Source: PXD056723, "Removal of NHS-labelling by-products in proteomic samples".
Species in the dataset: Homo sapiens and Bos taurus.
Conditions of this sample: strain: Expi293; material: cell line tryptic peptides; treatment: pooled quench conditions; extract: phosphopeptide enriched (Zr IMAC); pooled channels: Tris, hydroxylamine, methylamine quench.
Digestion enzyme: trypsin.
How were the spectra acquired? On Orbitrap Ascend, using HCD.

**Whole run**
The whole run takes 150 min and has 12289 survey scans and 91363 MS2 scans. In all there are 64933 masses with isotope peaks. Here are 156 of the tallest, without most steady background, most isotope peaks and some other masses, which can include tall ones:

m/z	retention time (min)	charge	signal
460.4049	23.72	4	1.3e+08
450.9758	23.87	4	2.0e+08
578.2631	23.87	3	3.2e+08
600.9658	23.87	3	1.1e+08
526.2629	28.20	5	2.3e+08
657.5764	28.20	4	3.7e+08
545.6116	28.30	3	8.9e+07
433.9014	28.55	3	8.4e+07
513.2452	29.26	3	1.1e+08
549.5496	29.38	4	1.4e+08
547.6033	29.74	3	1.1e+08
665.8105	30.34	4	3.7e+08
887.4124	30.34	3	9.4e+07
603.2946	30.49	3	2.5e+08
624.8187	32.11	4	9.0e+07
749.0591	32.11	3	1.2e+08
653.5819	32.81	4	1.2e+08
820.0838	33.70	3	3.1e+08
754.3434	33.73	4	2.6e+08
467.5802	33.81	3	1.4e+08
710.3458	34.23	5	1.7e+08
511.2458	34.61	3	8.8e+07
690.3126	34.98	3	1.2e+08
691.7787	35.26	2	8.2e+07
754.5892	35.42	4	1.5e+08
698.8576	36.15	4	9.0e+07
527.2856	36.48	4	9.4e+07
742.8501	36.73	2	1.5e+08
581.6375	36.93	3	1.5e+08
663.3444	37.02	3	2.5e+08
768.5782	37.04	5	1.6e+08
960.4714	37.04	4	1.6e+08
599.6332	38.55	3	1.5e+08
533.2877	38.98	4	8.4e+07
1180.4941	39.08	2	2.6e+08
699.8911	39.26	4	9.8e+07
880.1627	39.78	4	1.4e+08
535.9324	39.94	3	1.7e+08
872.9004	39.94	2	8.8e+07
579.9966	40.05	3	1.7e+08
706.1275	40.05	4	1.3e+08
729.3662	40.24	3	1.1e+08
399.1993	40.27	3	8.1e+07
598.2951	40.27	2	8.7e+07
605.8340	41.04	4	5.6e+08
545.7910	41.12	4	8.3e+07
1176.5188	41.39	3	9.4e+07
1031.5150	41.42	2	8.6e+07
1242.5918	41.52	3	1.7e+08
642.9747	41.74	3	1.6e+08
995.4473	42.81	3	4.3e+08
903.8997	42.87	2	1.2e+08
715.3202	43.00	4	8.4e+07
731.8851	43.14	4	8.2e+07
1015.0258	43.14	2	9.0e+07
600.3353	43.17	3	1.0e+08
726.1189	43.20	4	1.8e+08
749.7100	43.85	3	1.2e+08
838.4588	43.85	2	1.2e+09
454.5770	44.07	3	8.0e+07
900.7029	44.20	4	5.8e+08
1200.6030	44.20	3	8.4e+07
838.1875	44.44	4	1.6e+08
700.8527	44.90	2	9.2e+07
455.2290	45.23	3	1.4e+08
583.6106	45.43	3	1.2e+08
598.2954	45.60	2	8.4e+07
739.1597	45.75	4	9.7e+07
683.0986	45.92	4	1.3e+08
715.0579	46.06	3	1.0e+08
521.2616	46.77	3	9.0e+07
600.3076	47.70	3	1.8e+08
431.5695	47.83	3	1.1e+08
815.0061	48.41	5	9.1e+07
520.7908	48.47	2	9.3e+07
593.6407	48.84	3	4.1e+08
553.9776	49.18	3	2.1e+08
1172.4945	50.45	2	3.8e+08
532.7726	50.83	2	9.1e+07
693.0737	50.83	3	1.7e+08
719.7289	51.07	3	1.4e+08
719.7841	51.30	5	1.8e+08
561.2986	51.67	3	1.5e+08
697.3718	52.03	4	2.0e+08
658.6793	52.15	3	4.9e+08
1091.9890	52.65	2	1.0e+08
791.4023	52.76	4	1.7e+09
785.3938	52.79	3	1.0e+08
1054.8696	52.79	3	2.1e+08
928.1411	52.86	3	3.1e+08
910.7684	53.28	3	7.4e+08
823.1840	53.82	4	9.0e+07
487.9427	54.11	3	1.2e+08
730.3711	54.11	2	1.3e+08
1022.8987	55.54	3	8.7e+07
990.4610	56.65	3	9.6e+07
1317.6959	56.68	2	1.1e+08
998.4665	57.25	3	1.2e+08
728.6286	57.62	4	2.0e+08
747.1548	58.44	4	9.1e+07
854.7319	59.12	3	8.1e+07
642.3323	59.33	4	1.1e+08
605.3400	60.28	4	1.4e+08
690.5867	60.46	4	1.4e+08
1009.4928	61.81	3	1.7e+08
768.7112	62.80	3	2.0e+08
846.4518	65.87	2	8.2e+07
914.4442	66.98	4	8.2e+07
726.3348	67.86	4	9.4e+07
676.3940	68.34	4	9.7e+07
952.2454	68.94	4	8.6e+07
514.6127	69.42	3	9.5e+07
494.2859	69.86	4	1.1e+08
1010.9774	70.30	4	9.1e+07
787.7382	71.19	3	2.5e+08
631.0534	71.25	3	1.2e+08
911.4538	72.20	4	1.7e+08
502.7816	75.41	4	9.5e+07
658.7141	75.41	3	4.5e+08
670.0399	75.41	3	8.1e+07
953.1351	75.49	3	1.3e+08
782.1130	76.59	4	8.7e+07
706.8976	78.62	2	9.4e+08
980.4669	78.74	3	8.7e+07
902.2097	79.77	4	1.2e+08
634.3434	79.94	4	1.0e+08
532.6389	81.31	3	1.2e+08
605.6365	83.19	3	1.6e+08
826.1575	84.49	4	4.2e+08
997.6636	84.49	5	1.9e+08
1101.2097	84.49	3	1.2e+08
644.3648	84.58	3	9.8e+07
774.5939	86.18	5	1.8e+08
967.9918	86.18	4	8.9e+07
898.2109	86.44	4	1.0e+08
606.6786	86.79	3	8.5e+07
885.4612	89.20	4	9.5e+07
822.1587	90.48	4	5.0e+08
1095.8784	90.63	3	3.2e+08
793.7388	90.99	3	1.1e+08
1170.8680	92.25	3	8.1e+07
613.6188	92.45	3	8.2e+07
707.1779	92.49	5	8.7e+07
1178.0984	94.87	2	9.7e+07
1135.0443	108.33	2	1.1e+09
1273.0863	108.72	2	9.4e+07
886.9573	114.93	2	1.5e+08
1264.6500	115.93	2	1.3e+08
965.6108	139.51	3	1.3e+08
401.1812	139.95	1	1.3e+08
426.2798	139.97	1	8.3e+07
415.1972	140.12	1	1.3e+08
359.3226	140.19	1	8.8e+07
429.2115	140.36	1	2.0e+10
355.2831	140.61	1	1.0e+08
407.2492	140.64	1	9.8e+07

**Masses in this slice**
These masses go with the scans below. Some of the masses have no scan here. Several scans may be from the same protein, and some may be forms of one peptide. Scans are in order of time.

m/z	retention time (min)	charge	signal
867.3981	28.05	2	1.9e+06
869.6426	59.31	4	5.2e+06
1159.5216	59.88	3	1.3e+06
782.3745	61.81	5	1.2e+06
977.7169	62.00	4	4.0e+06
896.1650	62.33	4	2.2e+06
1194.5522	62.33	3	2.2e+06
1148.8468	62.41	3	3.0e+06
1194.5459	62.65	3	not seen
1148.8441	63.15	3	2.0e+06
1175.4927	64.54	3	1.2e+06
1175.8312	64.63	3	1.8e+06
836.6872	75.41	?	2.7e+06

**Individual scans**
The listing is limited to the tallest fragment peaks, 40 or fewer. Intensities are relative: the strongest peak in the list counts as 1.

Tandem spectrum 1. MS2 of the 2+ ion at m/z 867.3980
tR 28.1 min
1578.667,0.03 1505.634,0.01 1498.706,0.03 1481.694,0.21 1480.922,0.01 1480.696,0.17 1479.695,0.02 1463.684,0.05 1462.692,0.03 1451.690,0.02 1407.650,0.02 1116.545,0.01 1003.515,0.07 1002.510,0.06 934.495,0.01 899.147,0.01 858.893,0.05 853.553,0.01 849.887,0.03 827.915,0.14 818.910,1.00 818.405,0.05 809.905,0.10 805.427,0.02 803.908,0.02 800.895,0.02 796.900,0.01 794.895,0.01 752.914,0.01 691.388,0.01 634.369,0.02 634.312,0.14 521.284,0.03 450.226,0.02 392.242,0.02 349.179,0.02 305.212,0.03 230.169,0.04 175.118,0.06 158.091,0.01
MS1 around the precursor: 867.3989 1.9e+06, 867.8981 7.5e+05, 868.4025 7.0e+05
Peak annotations: 158.091 y1-NH3, 175.118 y1, 305.212 whole tag, 349.179 y3, 392.242 b1, 450.226 y4, 521.284 b2, 634.312 y6, 634.369 b3, 691.388 b4, 805.427 b5, 818.405 parent-H3PO4++, 858.893 parent-NH3++, 1002.510 b7-H3PO4, 1003.515 b7-H3PO4 isotope
Suggested sequence: [TMTpro]-SELGNQS[Phospho]PSTSSR
ID confidence: 99%
Also possible: none

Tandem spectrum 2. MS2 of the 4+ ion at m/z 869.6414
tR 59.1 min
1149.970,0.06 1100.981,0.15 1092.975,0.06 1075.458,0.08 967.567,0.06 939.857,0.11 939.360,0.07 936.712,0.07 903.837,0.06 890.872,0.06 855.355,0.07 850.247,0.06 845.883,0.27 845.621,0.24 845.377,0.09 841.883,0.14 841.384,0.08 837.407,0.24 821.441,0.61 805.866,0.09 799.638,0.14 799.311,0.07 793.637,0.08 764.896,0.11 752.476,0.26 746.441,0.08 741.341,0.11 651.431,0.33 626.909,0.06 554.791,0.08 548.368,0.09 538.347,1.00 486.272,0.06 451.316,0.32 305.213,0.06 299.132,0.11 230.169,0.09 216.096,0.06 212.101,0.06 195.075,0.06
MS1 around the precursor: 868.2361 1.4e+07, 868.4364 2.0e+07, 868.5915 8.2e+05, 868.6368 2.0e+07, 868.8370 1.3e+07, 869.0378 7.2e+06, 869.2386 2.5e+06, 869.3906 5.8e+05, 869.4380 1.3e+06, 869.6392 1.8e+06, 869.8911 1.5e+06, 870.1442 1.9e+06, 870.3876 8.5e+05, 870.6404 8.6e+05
Peak annotations: 305.213 whole tag, 451.316 y1, 538.347 y2, 651.431 y3, 746.441 b4, 752.476 y4, 799.311 b18+++, 903.837 b12++, 939.360 b13++, 939.857 b13++ isotope, 967.567 y6
Suggested sequence: [TMTpro]-GLRDS[Phospho]HS[Phospho]SEEDEASSQTDLSQTISK[TMTpro]
ID confidence: 30%
Also possible: [TMTpro]-GLRDS[Phospho]HSS[Phospho]EEDEASSQTDLSQTISK[TMTpro] (25%); [TMTpro]-GLRDSHS[Phospho]S[Phospho]EEDEASSQTDLSQTISK[TMTpro] (25%)
These differ only in where the modification sits.

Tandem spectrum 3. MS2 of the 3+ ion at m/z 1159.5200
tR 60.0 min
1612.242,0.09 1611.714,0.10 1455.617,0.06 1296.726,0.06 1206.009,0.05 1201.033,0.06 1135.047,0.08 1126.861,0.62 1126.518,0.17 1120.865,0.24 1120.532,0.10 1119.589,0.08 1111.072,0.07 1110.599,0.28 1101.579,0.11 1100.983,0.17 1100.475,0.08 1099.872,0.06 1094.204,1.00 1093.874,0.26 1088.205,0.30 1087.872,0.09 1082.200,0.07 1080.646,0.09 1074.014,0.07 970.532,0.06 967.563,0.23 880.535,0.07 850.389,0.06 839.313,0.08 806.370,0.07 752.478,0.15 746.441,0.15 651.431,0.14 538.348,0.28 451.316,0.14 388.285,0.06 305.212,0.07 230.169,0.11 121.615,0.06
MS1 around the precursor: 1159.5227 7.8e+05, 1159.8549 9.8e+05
Peak annotations: 305.212 whole tag, 451.316 y1, 538.348 y2, 651.431 y3, 746.441 b4, 752.478 y4, 850.389 b13-H3PO4++, 880.535 y5, 967.563 y6, 970.532 b6, 1080.646 y7, 1206.009 b19-H3PO4++, 1296.726 y9
Suggested sequence: [TMTpro]-GLRDSHSS[Phospho]EEDEAS[Phospho]SQTDLSQTISK[TMTpro] selected as M+1
ID confidence: 20%
Also possible: [TMTpro]-GLRDSHSS[Phospho]EEDEASS[Phospho]QTDLSQTISK[TMTpro] selected as M+1 (20%); [TMTpro]-GLRDSHS[Phospho]SEEDEAS[Phospho]SQTDLSQTISK[TMTpro] selected as M+1 (20%); [TMTpro]-GLRDSHS[Phospho]SEEDEASS[Phospho]QTDLSQTISK[TMTpro] selected as M+1 (15%)
These differ only in where the modification sits.

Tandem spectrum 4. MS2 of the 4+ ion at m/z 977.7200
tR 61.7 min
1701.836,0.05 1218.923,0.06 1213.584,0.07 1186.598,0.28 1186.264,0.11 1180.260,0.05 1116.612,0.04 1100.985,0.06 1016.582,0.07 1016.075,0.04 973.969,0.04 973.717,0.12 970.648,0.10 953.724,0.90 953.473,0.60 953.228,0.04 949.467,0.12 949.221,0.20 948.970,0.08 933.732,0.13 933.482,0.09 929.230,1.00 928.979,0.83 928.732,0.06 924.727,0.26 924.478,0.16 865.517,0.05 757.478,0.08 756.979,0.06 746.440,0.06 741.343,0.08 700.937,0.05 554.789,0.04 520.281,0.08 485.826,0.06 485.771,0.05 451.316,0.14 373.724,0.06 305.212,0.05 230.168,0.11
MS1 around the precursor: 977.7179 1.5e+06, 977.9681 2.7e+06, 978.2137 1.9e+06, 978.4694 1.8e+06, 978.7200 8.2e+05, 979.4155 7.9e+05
Peak annotations: 305.212 whole tag, 373.724 b4++, 451.316 y1, 485.771 b6++, 485.826 y3++, 520.281 b7-H3PO4++, 746.440 b4, 756.979 y8++, 757.478 y8++ isotope, 953.228 parent-H3PO4++++, 970.648 y3, 1016.075 y13++, 1016.582 y13++ isotope
Suggested sequence: [TMTpro]-GLRDSHS[Phospho]S[Phospho]EEDEASSQTDLSQTISK[TMTpro]K[TMTpro]
ID confidence: 30%
Also possible: [TMTpro]-GLRDSHS[Phospho]SEEDEAS[Phospho]SQTDLSQTISK[TMTpro]K[TMTpro] (15%); [TMTpro]-GLRDSHS[Phospho]SEEDEASS[Phospho]QTDLSQTISK[TMTpro]K[TMTpro] (15%); [TMTpro]-GLRDSHS[Phospho]SEEDEASSQT[Phospho]DLSQTISK[TMTpro]K[TMTpro] (5%)
These differ only in where the modification sits.

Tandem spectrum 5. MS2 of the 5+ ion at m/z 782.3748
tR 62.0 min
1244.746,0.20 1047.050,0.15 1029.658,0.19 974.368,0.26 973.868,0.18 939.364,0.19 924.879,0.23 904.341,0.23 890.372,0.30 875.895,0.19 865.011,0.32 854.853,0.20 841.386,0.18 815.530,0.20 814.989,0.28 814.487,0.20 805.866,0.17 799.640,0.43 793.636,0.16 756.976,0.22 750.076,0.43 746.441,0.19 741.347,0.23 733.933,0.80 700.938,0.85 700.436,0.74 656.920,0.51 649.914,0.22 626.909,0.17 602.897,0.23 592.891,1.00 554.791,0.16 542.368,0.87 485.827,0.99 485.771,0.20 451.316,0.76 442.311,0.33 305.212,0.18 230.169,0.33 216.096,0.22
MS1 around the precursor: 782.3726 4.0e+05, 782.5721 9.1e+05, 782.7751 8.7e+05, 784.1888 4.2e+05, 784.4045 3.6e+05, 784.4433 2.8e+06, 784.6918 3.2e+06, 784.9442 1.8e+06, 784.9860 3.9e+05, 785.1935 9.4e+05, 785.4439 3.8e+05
Peak annotations: 216.096 internal-SQ, 305.212 whole tag, 442.311 y2++, 451.316 y1, 485.771 b6++, 485.827 y3++, 542.368 y4++, 592.891 y5++, 602.897 b12+++, 656.920 y6++, 700.436 y7++, 700.938 y7++ isotope, 746.441 b4, 756.976 y8++, 814.487 y9++, 814.989 y9++ isotope, 854.853 b12-H3PO4++, 865.011 y10++, 890.372 b13-H3PO4++, 939.364 b13++, 973.868 b14-H2O++, 974.368 b14-NH3++
Suggested sequence: [TMTpro]-GLRDSHS[Phospho]S[Phospho]EEDEASSQTDLSQTISK[TMTpro]K[TMTpro]
ID confidence: 60%
Also possible: [TMTpro]-GLRDS[Phospho]HS[Phospho]SEEDEASSQTDLSQTISK[TMTpro]K[TMTpro] (20%); [TMTpro]-GLRDS[Phospho]HSS[Phospho]EEDEASSQTDLSQTISK[TMTpro]K[TMTpro] (15%)
These differ only in where the modification sits.

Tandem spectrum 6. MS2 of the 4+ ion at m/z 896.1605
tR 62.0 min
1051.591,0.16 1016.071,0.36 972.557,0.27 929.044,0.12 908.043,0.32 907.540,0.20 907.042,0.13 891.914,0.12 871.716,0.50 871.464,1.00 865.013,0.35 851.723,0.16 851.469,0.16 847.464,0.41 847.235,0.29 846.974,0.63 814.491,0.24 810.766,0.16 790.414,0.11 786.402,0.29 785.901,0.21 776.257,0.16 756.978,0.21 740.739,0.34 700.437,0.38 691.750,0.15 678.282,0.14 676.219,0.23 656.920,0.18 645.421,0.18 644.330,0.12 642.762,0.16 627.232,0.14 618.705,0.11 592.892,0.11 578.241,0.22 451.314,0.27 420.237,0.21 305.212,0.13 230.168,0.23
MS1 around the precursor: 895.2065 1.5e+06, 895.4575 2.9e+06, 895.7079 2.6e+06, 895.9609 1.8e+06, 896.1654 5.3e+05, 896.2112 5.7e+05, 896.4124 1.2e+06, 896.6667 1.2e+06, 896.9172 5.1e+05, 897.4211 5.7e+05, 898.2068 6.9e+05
Peak annotations: 305.212 whole tag, 420.237 b1, 451.314 y1, 592.892 y5++, 618.705 b7++, 627.232 b8-H3PO4++, 644.330 b3, 656.920 y6++, 676.219 b8++, 691.750 b9-H3PO4++, 700.437 y7++, 740.739 b9++, 756.978 y8++, 776.257 b10++, 810.766 b11-H2O++, 814.491 y9++, 865.013 y10++, 891.914 parent-NH3++++, 929.044 y11++, 972.557 y12++, 1016.071 y13++, 1051.591 y14++
Suggested sequence: [TMTpro]-DSHS[Phospho]S[Phospho]EEDEASSQTDLSQTISK[TMTpro]K[TMTpro]
ID confidence: 75%
Also possible: [TMTpro]-DS[Phospho]HSS[Phospho]EEDEASSQTDLSQTISK[TMTpro]K[TMTpro] (10%); [TMTpro]-DS[Phospho]HS[Phospho]SEEDEASSQTDLSQTISK[TMTpro]K[TMTpro] (10%)
These differ only in where the modification sits.

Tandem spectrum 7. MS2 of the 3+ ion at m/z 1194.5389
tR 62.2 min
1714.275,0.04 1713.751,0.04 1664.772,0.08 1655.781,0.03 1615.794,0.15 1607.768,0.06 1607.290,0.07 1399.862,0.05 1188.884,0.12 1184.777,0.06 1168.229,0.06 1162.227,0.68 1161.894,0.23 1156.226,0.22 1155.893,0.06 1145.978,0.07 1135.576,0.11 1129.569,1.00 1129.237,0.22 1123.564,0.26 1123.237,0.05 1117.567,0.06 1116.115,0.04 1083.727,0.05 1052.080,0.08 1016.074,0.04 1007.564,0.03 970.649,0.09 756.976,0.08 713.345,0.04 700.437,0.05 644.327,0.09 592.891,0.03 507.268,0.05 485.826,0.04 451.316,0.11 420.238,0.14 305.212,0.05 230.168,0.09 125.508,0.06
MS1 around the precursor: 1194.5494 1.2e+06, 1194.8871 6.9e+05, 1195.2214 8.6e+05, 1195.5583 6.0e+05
Peak annotations: 305.212 whole tag, 420.238 b1, 451.316 y1, 485.826 y3++, 507.268 b2, 592.891 y5++, 644.327 b3, 700.437 y7++, 713.345 b4-H3PO4, 756.976 y8++, 970.649 y3, 1007.564 y13-NH3++, 1016.074 y13++, 1083.727 y4, 1116.115 y15++, 1161.894 parent-H3PO4+++, 1162.227 parent-H3PO4+++ isotope, 1184.777 y5, 1188.884 parent-NH3+++, 1399.862 y7
Suggested sequence: [TMTpro]-DSHS[Phospho]S[Phospho]EEDEASSQTDLSQTISK[TMTpro]K[TMTpro]
ID confidence: 85%
Also possible: none

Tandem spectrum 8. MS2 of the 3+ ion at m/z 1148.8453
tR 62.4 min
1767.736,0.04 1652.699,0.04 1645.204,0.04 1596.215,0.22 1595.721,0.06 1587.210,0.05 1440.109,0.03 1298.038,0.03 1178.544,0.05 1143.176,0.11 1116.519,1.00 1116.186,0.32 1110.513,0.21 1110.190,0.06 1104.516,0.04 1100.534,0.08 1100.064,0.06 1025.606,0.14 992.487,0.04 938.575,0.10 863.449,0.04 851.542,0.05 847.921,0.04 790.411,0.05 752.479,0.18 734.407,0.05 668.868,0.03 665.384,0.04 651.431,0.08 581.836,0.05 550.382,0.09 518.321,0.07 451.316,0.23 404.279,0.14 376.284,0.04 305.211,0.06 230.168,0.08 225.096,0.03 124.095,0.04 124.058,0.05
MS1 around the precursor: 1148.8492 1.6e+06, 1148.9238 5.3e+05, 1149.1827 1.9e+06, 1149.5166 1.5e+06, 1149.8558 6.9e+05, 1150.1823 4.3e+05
Peak annotations: 225.096 internal-SH, 305.211 whole tag, 376.284 a1, 404.279 b1, 451.316 y1, 518.321 b2, 550.382 y2, 581.836 y8++, 651.431 y3, 665.384 b3, 668.868 y10++, 734.407 b4-H3PO4, 752.479 y4, 790.411 y12++, 847.921 y13++, 851.542 y5, 863.449 b5-H3PO4, 938.575 y6, 992.487 b6-H3PO4, 1025.606 y7, 1116.186 parent-H3PO4+++, 1116.519 parent-H3PO4+++ isotope, 1143.176 parent-NH3+++, 1178.544 b8-H3PO4, 1298.038 b21-H3PO4++, 1652.699 b12-H3PO4, 1767.736 b13-H3PO4
Suggested sequence: [TMTpro]-VNFS[Phospho]EEGETEEDDQDSSHSSVTTVK[TMTpro]
ID confidence: 99%
Also possible: none

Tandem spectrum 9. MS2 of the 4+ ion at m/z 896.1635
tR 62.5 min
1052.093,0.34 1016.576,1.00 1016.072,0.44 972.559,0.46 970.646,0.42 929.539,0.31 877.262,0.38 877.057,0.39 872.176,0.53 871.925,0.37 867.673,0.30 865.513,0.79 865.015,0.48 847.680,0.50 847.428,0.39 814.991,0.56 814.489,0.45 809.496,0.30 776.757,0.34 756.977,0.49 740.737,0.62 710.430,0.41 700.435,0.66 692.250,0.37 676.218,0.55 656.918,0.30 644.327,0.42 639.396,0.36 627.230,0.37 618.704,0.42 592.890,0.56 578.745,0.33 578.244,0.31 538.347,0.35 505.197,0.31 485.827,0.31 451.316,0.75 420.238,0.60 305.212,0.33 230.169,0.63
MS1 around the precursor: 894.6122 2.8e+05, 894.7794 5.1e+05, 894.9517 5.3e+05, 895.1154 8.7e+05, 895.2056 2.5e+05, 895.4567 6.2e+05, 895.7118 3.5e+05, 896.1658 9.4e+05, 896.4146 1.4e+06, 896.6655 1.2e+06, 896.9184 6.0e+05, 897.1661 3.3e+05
The same neutral mass as scan 7, in a different charge state and at about the same time. Recurring here: that scan's b3, y1, y3, y3++, y5++, y7++, y8++ and y13++.
Peak annotations: 305.212 whole tag, 420.238 b1, 451.316 y1, 485.827 y3++, 505.197 b6-H3PO4++, 592.890 y5++, 618.704 b7++, 627.230 b8-H3PO4++, 644.327 b3, 656.918 y6++, 676.218 b8++, 700.435 y7++, 740.737 b9++, 756.977 y8++, 814.489 y9++, 814.991 y9++ isotope, 865.015 y10++, 865.513 y10++ isotope, 970.646 y3, 972.559 y12++, 1016.072 y13++, 1016.576 y13++ isotope
Suggested sequence: [TMTpro]-DSHS[Phospho]S[Phospho]EEDEASSQTDLSQTISK[TMTpro]K[TMTpro]
ID confidence: 85%
Also possible: [TMTpro]-DS[Phospho]HS[Phospho]SEEDEASSQTDLSQTISK[TMTpro]K[TMTpro] (5%); [TMTpro]-DS[Phospho]HSS[Phospho]EEDEASSQTDLSQTISK[TMTpro]K[TMTpro] (5%)
These differ only in where the modification sits.

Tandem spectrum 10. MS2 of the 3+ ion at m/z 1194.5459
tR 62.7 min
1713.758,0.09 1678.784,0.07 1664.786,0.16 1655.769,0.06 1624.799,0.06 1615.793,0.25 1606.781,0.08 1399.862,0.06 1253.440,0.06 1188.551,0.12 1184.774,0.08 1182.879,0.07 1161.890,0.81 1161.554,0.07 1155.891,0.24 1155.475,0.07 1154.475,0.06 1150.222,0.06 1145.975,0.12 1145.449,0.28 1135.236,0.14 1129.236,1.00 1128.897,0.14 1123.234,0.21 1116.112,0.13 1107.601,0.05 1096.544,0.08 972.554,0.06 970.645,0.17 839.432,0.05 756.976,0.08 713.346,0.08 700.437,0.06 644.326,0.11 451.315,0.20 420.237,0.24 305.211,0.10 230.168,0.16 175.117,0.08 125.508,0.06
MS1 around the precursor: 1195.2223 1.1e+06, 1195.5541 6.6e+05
Same neutral mass as scan 9, in a different charge state and at about the same time. Recurring here: scan 9's b1, b3, y1, y3, y7++, y8++ and y12++.
Peak annotations: 305.211 whole tag, 420.237 b1, 451.315 y1, 644.326 b3, 700.437 y7++, 713.346 b4-H3PO4, 756.976 y8++, 970.645 y3, 972.554 y12++, 1107.601 y15-NH3++, 1116.112 y15++, 1161.890 parent-H3PO4+++, 1184.774 y5, 1188.551 parent-H2O+++, 1253.440 b8-H3PO4, 1399.862 y7
Suggested sequence: [TMTpro]-DSHS[Phospho]S[Phospho]EEDEASSQTDLSQTISK[TMTpro]K[TMTpro]
ID confidence: 85%
Also possible: none

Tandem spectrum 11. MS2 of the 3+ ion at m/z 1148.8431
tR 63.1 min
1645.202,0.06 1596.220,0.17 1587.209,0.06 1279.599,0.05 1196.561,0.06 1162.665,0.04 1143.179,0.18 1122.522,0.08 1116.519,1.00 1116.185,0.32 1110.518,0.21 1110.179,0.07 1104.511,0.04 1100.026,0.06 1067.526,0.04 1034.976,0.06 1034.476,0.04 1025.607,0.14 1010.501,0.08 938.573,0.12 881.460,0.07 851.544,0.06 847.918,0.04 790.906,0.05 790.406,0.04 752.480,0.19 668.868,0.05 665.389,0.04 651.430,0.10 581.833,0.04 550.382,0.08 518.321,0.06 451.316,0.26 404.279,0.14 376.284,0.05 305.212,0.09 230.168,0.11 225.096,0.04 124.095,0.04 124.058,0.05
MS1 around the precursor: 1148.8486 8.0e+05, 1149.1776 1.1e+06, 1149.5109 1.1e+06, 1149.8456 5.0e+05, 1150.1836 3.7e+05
The same precursor as scan 8. A modification may sit on another residue here, which would move the fragments between the two sites. Shared peaks include scan 8's y4, y5, y6, y7, y8++, y10++, y12++ and y13++.
Peak annotations: 225.096 internal-SH, 305.212 whole tag, 376.284 a1, 404.279 b1, 451.316 y1, 518.321 b2, 550.382 y2, 581.833 y8++, 651.430 y3, 665.389 b3, 668.868 y10++, 752.480 y4, 790.406 y12++, 790.906 y12++ isotope, 847.918 y13++, 851.544 y5, 881.460 b5, 938.573 y6, 1010.501 b6, 1025.607 y7, 1034.476 y16++, 1034.976 y16++ isotope, 1067.526 b7, 1116.185 parent-H3PO4+++, 1116.519 parent-H3PO4+++ isotope, 1162.665 y8, 1196.561 b8, 1279.599 b9-H3PO4
Suggested sequence: [TMTpro]-VNFSEEGET[Phospho]EEDDQDSSHSSVTTVK[TMTpro]
ID confidence: 95%
Also possible: none

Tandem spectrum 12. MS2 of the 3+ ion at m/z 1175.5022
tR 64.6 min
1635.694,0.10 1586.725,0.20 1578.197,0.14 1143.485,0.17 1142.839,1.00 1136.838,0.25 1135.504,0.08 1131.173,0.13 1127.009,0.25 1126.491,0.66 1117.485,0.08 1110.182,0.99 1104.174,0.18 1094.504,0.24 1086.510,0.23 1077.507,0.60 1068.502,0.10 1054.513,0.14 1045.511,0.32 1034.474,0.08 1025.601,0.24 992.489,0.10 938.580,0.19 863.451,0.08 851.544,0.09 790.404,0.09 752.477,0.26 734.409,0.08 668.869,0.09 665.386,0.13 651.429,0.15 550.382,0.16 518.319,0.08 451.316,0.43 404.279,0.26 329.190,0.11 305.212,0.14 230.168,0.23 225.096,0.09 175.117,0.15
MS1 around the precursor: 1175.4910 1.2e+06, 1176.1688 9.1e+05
Against scan 8, this peptide measures about 79.97 Da heavier. Recurring here: scan 8's y2, y3, y4, y5, y6, y7, y10++ and y12++.
Peak annotations: 305.212 whole tag, 404.279 b1, 451.316 y1, 518.319 b2, 550.382 y2, 651.429 y3, 665.386 b3, 668.869 y10++, 734.409 b4-H3PO4, 752.477 y4, 790.404 y12++, 851.544 y5, 863.451 b5-H3PO4, 938.580 y6, 992.489 b6-H3PO4, 1025.601 y7, 1034.474 y16++, 1142.839 parent-H3PO4+++
Suggested sequence: [TMTpro]-VNFS[Phospho]EEGET[Phospho]EEDDQDSSHSSVTTVK[TMTpro]
ID confidence: 90%
Also possible: none

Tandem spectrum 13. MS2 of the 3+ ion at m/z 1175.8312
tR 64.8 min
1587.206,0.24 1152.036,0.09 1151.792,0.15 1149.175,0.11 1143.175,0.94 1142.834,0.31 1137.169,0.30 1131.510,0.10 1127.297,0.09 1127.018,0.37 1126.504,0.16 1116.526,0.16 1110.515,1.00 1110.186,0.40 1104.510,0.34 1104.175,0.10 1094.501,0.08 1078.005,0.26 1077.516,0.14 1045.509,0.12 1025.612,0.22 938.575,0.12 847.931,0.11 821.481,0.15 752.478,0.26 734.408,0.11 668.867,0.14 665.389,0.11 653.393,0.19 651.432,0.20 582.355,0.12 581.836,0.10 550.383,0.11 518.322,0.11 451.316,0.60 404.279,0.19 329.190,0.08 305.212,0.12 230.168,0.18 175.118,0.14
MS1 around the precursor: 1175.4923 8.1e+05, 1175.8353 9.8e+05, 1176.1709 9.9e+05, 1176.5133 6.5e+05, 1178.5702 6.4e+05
Peak annotations: 305.212 whole tag, 404.279 b1, 451.316 y1, 518.322 b2, 550.383 y2, 581.836 y8++, 651.432 y3, 665.389 b3, 668.867 y10++, 734.408 b4-H3PO4, 752.478 y4, 938.575 y6, 1025.612 y7, 1142.834 parent-H3PO4+++, 1143.175 parent-H3PO4+++ isotope
Suggested sequence: [TMTpro]-VNFS[Phospho]EEGET[Phospho]EEDDQDSSHSSVTTVK[TMTpro] selected as M+1
ID confidence: 60%
Also possible: [TMTpro]-VNFS[Phospho]EEGETEEDDQDS[Phospho]SHSSVTTVK[TMTpro] selected as M+1 (25%); [TMTpro]-VNFS[Phospho]EEGETEEDDQDSS[Phospho]HSSVTTVK[TMTpro] selected as M+1 (15%)
These differ only in where the modification sits.

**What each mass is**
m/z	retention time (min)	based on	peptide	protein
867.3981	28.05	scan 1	[TMTpro]-SELGNQS[Phospho]PSTSSR	TOR1AIP1
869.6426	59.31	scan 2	[TMTpro]-GLRDS[Phospho]HS[Phospho]SEEDEASSQTDLSQTISK[TMTpro] (only a guess)	TOR1AIP1, if the peptide is right
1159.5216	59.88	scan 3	[TMTpro]-GLRDSHSS[Phospho]EEDEAS[Phospho]SQTDLSQTISK[TMTpro] selected as M+1 (only a guess)	TOR1AIP1, if the peptide is right
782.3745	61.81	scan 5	[TMTpro]-GLRDSHS[Phospho]S[Phospho]EEDEASSQTDLSQTISK[TMTpro]K[TMTpro] (site uncertain)	TOR1AIP1
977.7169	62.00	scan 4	[TMTpro]-GLRDSHS[Phospho]S[Phospho]EEDEASSQTDLSQTISK[TMTpro]K[TMTpro] (only a guess)	TOR1AIP1, if the peptide is right
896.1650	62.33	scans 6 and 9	[TMTpro]-DSHS[Phospho]S[Phospho]EEDEASSQTDLSQTISK[TMTpro]K[TMTpro] (site uncertain)	TOR1AIP1
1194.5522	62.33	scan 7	[TMTpro]-DSHS[Phospho]S[Phospho]EEDEASSQTDLSQTISK[TMTpro]K[TMTpro]	TOR1AIP1
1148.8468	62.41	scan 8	[TMTpro]-VNFS[Phospho]EEGETEEDDQDSSHSSVTTVK[TMTpro]	TOR1AIP1
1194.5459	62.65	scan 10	[TMTpro]-DSHS[Phospho]S[Phospho]EEDEASSQTDLSQTISK[TMTpro]K[TMTpro]	TOR1AIP1
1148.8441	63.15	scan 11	[TMTpro]-VNFSEEGET[Phospho]EEDDQDSSHSSVTTVK[TMTpro]	TOR1AIP1
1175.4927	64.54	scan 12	[TMTpro]-VNFS[Phospho]EEGET[Phospho]EEDDQDSSHSSVTTVK[TMTpro]	TOR1AIP1
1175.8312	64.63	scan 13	[TMTpro]-VNFS[Phospho]EEGET[Phospho]EEDDQDSSHSSVTTVK[TMTpro] selected as M+1 (site uncertain)	TOR1AIP1
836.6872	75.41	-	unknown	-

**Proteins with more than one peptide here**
- Scans 1, 5, 6, 7, 8, 9, 10, 11, 12 and 13: 4 peptides of Torsin-1A-interacting protein 1 (TOR1AIP1, Q5JTV8). These scans cover residues 150-175, 212-236 and 309-321 of its 583 residues. Scans 2, 3 and 4 may belong here too.